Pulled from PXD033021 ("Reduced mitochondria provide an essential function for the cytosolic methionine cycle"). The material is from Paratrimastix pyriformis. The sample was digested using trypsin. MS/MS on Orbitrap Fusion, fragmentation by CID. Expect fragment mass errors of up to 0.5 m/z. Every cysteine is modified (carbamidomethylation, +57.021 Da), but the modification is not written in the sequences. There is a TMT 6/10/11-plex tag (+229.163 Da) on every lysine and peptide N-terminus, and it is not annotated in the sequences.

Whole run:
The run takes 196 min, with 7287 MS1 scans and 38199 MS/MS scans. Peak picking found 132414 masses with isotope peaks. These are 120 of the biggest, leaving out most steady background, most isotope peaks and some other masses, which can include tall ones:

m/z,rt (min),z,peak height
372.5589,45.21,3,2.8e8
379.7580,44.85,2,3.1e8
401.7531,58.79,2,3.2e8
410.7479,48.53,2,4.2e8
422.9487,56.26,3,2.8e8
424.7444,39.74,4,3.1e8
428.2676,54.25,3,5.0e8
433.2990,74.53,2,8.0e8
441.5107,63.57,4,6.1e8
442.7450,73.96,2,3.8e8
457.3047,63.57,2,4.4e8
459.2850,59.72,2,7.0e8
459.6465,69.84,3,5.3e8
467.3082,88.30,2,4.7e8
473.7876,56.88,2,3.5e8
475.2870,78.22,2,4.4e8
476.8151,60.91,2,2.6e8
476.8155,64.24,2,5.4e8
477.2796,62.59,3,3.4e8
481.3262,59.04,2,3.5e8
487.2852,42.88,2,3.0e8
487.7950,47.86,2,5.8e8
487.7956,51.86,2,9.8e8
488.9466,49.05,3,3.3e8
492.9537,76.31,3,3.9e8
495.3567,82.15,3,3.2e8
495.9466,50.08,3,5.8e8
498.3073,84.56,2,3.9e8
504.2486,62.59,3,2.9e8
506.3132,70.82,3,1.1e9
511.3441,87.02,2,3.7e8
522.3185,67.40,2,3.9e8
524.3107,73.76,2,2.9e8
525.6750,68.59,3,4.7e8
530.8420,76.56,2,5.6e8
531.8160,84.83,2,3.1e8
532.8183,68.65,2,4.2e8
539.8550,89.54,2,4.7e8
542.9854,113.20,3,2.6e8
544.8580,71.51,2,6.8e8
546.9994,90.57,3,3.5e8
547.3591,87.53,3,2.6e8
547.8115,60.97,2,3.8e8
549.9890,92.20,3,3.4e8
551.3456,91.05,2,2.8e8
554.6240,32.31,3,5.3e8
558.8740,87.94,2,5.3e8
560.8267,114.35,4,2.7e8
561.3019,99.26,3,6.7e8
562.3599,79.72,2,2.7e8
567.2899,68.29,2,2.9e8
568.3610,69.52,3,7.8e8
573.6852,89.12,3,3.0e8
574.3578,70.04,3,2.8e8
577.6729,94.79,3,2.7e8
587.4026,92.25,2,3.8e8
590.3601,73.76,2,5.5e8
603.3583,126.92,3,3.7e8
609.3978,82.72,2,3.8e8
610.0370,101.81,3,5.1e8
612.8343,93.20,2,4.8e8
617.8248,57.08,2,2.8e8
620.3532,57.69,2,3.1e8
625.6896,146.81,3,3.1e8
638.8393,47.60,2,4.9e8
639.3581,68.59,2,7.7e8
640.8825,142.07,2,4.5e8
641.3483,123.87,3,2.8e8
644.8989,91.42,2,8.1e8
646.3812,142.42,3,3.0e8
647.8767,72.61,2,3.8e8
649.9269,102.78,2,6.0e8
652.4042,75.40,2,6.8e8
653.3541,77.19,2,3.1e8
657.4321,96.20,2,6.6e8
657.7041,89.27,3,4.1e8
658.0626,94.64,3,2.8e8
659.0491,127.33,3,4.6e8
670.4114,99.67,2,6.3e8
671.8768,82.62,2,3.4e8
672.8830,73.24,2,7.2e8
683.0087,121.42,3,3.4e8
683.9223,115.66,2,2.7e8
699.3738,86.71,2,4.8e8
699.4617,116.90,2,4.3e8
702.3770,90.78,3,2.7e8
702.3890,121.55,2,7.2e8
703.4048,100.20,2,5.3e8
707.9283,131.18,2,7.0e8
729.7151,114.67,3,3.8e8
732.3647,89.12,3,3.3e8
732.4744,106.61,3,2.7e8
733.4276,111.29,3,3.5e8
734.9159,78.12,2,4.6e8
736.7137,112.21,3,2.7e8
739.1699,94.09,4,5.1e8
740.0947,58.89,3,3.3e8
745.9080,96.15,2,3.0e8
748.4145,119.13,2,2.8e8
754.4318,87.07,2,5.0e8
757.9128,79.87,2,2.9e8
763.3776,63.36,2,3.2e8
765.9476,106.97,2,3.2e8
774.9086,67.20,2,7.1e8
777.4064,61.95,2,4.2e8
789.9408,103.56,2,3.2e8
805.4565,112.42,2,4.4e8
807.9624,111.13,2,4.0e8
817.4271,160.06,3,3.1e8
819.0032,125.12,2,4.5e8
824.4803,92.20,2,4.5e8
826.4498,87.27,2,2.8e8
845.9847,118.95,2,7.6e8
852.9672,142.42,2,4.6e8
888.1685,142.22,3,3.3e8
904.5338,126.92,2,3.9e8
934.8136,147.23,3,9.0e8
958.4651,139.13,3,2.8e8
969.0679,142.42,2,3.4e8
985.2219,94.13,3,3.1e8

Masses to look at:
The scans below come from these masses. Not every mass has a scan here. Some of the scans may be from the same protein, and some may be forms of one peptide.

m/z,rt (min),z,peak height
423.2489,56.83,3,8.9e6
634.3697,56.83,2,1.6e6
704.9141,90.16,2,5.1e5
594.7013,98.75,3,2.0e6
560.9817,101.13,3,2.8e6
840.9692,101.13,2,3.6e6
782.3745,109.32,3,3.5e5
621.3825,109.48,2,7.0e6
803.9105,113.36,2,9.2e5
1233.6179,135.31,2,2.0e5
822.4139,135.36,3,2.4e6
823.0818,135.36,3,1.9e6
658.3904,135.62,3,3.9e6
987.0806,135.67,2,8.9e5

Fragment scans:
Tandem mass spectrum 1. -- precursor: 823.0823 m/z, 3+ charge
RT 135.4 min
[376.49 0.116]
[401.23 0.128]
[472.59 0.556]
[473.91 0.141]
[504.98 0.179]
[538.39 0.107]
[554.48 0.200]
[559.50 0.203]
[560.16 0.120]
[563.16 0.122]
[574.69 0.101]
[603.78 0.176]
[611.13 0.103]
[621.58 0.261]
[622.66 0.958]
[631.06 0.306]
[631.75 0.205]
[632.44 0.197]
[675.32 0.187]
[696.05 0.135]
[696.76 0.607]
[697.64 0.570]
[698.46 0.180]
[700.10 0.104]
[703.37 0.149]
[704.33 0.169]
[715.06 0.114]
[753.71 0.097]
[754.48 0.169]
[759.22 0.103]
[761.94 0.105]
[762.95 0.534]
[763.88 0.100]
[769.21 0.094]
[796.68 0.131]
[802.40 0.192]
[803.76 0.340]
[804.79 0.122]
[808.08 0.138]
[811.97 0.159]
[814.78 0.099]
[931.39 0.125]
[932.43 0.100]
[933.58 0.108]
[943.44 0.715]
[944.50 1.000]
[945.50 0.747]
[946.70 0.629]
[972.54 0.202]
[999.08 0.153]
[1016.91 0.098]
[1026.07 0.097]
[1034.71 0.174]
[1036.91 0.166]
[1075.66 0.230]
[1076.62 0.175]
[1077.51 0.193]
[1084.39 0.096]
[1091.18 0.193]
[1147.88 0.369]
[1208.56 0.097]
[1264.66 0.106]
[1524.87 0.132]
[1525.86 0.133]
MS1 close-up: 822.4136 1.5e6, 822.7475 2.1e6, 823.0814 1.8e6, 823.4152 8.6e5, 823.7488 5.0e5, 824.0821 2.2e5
Potential peptides:
#1 LCTVVEQGSGMMPCDVALLR isolated at M+2 - 0.90
Peak labels: 401.23 (y3), 472.59 (y8++ or y4), 603.78 (y10++), 631.06 (b10++), 631.75 (y11++), 675.32 (y12++ or a4), 696.76 (b11++), 703.37 (b4), 761.94 (b12++), 802.40 (b5), 931.39 (b6 or y17++), 943.44 (y8)

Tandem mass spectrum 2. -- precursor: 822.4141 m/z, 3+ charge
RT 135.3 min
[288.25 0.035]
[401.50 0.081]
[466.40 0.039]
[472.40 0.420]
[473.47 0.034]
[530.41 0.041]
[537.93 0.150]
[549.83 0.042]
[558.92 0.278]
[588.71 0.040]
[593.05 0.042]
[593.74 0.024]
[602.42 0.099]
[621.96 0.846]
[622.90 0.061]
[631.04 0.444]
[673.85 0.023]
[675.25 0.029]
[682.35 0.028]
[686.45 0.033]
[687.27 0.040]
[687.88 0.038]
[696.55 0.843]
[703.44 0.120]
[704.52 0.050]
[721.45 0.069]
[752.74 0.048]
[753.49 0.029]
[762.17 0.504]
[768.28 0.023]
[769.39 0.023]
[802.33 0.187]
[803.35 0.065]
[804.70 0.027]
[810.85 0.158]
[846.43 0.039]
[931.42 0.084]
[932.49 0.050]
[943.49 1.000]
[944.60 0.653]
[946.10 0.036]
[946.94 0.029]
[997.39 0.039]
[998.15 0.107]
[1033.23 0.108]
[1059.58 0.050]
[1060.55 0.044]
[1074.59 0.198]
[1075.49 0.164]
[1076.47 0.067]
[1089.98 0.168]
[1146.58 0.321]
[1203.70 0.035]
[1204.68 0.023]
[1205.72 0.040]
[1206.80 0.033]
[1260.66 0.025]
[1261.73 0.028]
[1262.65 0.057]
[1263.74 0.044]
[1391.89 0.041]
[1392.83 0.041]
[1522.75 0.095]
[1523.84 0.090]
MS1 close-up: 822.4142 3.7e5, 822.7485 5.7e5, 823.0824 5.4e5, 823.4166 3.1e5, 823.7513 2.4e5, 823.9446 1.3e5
Potential peptides:
#1 LCTVVEQGSGMMPCDVALLR - 0.99
Peak labels: 288.25 (y2), 401.50 (y3), 472.40 (y4), 473.47 (y4 13C), 537.93 (y9++), 558.92 (b8++), 602.42 (b9++), 621.96 (b10-H2O++), 631.04 (b10++), 686.45 (y6), 696.55 (b11++), 703.44 (b4), 704.52 (b4 13C), 762.17 (b12++), 810.85 (b13++), 846.43 (y7), 931.42 (y17++ or b6), 943.49 (y8), 944.60 (y8 13C), 1033.23 (b17++), 1059.58 (b7), 1074.59 (y9), 1075.49 (y9 13C), 1089.98 (b18++), 1203.70 (b9), 1204.68 (b9 13C), 1205.72 (y10), 1206.80 (y10 13C), 1260.66 (b10), 1262.65 (y11), 1263.74 (y11 13C), 1522.75 (b12), 1523.84 (b12 13C)

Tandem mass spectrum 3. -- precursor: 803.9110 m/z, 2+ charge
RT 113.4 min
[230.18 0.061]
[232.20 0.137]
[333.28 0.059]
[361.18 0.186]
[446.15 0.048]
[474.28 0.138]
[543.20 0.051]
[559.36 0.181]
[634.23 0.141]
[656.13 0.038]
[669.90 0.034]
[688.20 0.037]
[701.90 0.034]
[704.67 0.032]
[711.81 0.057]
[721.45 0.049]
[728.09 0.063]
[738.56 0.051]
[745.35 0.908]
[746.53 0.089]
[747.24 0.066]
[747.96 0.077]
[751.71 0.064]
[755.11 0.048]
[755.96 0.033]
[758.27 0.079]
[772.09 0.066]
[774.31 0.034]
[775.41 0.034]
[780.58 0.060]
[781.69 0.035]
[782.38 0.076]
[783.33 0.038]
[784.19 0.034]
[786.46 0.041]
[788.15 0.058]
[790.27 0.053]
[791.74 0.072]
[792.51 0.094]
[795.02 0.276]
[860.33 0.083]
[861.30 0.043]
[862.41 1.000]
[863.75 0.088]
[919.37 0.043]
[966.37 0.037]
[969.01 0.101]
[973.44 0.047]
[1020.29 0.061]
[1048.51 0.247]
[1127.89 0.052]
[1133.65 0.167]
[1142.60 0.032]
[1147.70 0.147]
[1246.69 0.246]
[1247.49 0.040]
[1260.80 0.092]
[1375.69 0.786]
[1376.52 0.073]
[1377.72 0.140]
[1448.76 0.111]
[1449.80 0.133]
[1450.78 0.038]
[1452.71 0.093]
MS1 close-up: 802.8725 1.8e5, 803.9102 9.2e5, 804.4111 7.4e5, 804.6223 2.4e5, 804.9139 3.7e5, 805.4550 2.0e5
Potential peptides:
#1 MICLDGEVLDGR - 0.99
Peak labels: 232.20 (y2), 333.28 (a1), 361.18 (b1), 474.28 (b2), 559.36 (y5), 634.23 (b3), 745.35 (y7), 746.53 (y7 13C), 795.02 (p-H2O++), 860.33 (y8), 861.30 (y8 13C), 862.41 (b5), 919.37 (b6), 973.44 (y9), 1048.51 (b7), 1133.65 (y10), 1147.70 (b8), 1246.69 (y11), 1247.49 (y11 13C), 1260.80 (b9), 1375.69 (b10), 1376.52 (b10 13C)

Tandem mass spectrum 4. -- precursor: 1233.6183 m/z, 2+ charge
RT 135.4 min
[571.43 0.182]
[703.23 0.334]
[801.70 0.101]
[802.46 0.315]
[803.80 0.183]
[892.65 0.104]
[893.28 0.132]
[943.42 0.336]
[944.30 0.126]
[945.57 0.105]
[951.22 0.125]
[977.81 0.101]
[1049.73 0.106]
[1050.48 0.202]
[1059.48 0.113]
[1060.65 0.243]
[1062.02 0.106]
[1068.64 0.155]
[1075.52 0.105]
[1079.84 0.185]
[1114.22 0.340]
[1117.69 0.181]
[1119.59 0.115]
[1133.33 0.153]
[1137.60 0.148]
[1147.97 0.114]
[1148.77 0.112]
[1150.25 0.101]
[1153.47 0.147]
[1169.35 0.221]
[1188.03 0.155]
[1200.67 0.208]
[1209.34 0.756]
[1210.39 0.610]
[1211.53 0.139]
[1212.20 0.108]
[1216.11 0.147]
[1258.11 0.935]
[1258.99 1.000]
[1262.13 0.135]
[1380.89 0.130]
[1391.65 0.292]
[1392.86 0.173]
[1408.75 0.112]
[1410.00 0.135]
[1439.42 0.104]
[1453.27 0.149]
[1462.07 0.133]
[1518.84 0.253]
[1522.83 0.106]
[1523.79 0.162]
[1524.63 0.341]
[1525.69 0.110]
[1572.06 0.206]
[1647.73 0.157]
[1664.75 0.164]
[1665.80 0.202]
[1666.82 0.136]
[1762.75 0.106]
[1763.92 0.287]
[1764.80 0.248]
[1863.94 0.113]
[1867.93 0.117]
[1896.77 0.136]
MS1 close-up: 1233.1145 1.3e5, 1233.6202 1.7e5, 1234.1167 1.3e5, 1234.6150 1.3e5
Potential peptides:
#1 LCTVVEQGSGMMPCDVALLR isolated at M+1 - 0.80
Peak labels: 571.43 (y5), 703.23 (b4), 802.46 (b5), 943.42 (y8), 944.30 (y8 13C), 1059.48 (b7), 1062.02 (y19++), 1391.65 (b11), 1522.83 (b12), 1762.75 (y16)

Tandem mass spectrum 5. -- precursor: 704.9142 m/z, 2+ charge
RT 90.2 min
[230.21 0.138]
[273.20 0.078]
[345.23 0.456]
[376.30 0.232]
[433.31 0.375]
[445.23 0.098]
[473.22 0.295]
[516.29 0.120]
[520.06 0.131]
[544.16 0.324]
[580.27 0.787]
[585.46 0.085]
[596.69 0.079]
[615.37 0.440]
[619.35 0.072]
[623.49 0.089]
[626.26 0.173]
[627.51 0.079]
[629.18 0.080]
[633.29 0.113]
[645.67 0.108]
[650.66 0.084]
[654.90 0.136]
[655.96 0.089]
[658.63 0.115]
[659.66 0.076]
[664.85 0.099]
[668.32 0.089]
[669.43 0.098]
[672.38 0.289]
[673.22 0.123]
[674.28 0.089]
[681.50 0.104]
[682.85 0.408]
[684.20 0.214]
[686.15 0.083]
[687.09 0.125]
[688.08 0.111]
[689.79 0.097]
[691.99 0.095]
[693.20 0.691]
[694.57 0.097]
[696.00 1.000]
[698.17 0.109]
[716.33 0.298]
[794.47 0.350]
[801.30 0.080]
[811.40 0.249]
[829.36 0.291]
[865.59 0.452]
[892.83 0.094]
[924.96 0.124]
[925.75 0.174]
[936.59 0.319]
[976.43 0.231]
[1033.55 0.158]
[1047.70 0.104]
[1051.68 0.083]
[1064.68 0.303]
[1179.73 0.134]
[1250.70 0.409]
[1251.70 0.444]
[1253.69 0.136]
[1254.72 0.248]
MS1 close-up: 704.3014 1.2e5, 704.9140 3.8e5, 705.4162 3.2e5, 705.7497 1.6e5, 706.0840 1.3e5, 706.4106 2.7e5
Potential peptides:
#1 DQAATIFGK - 0.99
Peak labels: 345.23 (b1), 376.30 (y1), 433.31 (y2), 445.23 (a2), 473.22 (b2), 516.29 (a3), 544.16 (b3), 580.27 (y3), 615.37 (b4), 693.20 (y4), 696.00 (p-H2O++), 716.33 (b5), 794.47 (y5), 811.40 (b6-H2O), 829.36 (b6), 865.59 (y6), 936.59 (y7), 976.43 (b7), 1033.55 (b8), 1064.68 (y8)

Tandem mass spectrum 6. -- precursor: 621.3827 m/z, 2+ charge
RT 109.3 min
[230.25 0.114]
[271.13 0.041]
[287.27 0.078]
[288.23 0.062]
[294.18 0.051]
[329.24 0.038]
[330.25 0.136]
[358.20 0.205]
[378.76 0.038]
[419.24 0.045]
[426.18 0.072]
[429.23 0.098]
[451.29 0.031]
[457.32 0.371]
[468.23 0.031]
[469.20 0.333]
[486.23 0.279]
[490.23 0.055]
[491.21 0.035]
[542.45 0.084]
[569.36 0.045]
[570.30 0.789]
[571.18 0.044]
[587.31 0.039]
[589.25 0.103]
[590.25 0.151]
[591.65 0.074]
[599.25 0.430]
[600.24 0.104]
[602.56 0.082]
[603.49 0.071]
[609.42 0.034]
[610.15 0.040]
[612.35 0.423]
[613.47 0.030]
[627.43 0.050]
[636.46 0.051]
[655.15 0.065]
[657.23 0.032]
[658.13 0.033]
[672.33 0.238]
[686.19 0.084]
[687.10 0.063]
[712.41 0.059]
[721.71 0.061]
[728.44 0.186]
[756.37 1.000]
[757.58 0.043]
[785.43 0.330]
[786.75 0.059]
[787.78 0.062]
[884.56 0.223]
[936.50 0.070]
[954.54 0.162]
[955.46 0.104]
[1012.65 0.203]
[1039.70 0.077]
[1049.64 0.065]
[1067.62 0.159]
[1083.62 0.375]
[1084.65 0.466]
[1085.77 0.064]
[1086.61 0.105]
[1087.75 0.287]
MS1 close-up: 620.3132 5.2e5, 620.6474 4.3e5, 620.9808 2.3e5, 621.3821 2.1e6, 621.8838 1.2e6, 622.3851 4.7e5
Potential peptides:
#1 GAVLWPTLR - 0.99
Peak labels: 271.13 (y2-NH3), 287.27 (b1), 330.25 (a2), 358.20 (b2), 429.23 (a3), 457.32 (b3), 468.23 (y4-H2O), 469.20 (y4-NH3 or y8-H2O++), 486.23 (y4), 570.30 (b4), 571.18 (b4 13C), 612.35 (p-H2O++), 672.33 (y5), 728.44 (a5), 756.37 (b5), 785.43 (y6), 884.56 (y7), 936.50 (b7-H2O), 954.54 (b7), 1039.70 (a8), 1049.64 (b8-H2O), 1067.62 (b8)

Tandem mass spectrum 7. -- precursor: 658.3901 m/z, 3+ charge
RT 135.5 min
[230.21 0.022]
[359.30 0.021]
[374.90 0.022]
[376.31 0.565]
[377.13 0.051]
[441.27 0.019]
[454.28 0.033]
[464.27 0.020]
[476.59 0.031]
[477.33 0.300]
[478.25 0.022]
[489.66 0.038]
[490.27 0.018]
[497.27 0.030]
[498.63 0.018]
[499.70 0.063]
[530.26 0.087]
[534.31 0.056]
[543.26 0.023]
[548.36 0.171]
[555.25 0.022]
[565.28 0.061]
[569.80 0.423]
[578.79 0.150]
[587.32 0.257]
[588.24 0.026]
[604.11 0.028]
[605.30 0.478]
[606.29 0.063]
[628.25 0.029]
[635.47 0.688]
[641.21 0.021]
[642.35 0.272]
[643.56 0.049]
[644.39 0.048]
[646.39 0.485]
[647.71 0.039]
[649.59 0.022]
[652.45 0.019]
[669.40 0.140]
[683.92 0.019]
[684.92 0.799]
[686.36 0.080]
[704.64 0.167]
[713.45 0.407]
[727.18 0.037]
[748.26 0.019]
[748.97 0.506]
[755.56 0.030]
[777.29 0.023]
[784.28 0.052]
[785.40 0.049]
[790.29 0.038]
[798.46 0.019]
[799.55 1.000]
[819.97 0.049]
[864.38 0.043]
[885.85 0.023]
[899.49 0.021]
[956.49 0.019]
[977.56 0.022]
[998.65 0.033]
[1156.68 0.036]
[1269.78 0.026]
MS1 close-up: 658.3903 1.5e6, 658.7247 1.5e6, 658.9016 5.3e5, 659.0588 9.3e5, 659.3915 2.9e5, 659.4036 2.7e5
Potential peptides:
#1 ELGIPCVSALVGATK - 0.99
Peak labels: 376.31 (y1), 377.13 (y1 13C), 454.28 (b2-H2O), 477.33 (y2), 478.25 (y2 13C), 530.26 (y3-H2O), 534.31 (b8-H2O++), 543.26 (b8++), 548.36 (y3), 569.80 (b9-H2O++), 578.79 (b9++), 587.32 (y4-H2O), 588.24 (y4-H2O 13C), 605.30 (y4), 606.29 (y4 13C), 635.47 (b10++), 642.35 (b4), 684.92 (b11++), 686.36 (y5-H2O), 704.64 (b12-H2O++ or y5), 713.45 (b12++), 748.97 (b13++), 799.55 (b14++), 899.49 (b6), 998.65 (b7), 1156.68 (b9), 1269.78 (b10)

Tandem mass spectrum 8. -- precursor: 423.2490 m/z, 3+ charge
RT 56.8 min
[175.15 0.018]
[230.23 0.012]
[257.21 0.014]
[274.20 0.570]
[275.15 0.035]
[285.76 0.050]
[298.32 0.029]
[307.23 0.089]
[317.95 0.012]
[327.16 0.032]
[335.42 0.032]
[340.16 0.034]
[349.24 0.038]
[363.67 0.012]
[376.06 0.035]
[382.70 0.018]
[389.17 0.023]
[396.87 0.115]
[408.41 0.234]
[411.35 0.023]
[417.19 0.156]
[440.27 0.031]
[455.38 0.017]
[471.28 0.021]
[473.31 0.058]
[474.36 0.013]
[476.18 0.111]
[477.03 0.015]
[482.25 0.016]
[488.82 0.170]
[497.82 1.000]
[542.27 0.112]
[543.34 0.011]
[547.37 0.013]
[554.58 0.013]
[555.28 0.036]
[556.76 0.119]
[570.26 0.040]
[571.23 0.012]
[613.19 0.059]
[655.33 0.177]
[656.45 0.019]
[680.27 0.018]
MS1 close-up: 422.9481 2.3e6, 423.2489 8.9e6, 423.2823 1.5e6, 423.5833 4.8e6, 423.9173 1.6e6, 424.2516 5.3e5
Potential peptides:
#1 LGAALHSDVR - 0.99
Peak labels: 274.20 (y2), 307.23 (y5++), 389.17 (y3), 396.87 (b6++), 417.19 (p-H2O+++), 440.27 (b7++), 471.28 (b3), 476.18 (y4), 477.03 (y4 13C), 488.82 (b8-H2O++), 497.82 (b8++), 542.27 (b4), 543.34 (b4 13C), 613.19 (y5), 655.33 (b5), 656.45 (b5 13C)

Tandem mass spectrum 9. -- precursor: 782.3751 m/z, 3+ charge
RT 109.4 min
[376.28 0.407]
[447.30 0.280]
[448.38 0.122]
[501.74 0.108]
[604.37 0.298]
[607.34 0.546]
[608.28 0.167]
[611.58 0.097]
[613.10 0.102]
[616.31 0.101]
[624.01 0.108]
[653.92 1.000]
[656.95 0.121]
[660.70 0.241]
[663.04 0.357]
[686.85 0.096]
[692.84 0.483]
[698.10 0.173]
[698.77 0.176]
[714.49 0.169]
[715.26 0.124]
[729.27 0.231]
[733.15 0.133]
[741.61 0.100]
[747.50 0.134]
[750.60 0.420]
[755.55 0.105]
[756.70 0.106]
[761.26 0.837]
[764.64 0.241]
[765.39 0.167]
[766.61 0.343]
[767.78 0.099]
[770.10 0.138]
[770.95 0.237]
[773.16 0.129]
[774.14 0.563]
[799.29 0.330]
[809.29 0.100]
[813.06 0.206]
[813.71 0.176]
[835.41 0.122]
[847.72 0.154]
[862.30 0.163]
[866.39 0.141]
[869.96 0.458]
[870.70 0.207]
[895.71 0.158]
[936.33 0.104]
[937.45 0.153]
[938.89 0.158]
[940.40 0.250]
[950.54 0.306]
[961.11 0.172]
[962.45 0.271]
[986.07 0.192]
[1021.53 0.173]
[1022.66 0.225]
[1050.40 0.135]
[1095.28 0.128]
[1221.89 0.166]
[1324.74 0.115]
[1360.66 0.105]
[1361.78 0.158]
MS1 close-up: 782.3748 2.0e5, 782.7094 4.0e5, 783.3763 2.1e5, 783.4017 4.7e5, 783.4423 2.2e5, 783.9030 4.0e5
Potential peptides:
#1 ECDTLM(ox)ETVADDLCAK - 0.90
Peak labels: 376.28 (y1), 447.30 (y2), 604.37 (b8-H2O++), 607.34 (y3), 608.28 (y3 13C), 611.58 (y9++), 616.31 (b3-H2O), 653.92 (b9-H2O++), 663.04 (b9++), 813.71 (b12++), 835.41 (y5), 869.96 (b13++), 950.54 (y6), 1021.53 (y7), 1324.74 (b9)

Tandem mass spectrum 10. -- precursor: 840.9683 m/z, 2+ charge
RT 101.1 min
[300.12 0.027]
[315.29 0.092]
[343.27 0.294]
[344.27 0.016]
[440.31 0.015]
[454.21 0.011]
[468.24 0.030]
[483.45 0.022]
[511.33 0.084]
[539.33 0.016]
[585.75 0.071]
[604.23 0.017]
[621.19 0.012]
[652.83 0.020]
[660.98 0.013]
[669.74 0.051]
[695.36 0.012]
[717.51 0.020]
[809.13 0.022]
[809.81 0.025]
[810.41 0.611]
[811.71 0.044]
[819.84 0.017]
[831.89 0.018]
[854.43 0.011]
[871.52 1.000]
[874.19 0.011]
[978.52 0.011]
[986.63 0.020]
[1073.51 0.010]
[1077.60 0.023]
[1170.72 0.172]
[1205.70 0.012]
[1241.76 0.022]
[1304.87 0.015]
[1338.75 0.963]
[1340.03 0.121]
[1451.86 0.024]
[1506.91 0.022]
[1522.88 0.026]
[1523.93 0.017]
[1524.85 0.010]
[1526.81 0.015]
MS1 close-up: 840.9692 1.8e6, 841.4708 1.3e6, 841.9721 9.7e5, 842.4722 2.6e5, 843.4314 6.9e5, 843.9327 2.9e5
Potential peptides:
#1 LPAPSDPAVQVMAR - 0.99
Peak labels: 315.29 (a1), 343.27 (b1), 483.45 (a3), 511.33 (b3), 585.75 (y11++), 669.74 (y13++), 810.41 (b6), 871.52 (y8), 986.63 (y9), 1077.60 (b9), 1170.72 (y11), 1205.70 (b10), 1241.76 (y12), 1304.87 (b11), 1338.75 (y13), 1506.91 (b13)

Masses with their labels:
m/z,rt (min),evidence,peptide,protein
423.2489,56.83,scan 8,LGAALHSDVR,Phosphoenolpyruvate synthase (A0ABQ8UWG6)
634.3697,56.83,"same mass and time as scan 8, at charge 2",LGAALHSDVR,Phosphoenolpyruvate synthase (A0ABQ8UWG6)
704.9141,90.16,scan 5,DQAATIFGK,Phosphoenolpyruvate synthase (A0ABQ8UWG6)
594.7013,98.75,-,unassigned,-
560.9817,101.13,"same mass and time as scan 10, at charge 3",LPAPSDPAVQVMAR,Phosphoenolpyruvate synthase (A0ABQ8UWG6)
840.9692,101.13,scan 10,LPAPSDPAVQVMAR,Phosphoenolpyruvate synthase (A0ABQ8UWG6)
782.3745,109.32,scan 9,ECDTLM(ox)ETVADDLCAK,Phosphoenolpyruvate synthase (A0ABQ8UWG6)
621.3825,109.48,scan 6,GAVLWPTLR,Phosphoenolpyruvate synthase (A0ABQ8UWG6)
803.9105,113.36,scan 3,MICLDGEVLDGR,Phosphoenolpyruvate synthase (A0ABQ8UWG6)
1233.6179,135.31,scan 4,LCTVVEQGSGMMPCDVALLR isolated at M+1 (uncertain),"Phosphoenolpyruvate synthase (A0ABQ8UWG6), if the peptide is right"
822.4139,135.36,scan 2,LCTVVEQGSGMMPCDVALLR,Phosphoenolpyruvate synthase (A0ABQ8UWG6)
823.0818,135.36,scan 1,LCTVVEQGSGMMPCDVALLR isolated at M+2,Phosphoenolpyruvate synthase (A0ABQ8UWG6)
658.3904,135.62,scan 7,ELGIPCVSALVGATK,Phosphoenolpyruvate synthase (A0ABQ8UWG6)
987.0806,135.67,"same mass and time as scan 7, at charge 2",ELGIPCVSALVGATK,Phosphoenolpyruvate synthase (A0ABQ8UWG6)

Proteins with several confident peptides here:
- Scans 1, 2, 3, 5, 6, 7, 8, 9 and 10: 8 peptides of Phosphoenolpyruvate synthase (PAPYR_1266, A0ABQ8UWG6). These scans cover residues 442-450, 506-535, 608-617, 635-643, 845-864, 885-896 and 975-989 of its 1680 residues. Scan 4 may belong here too.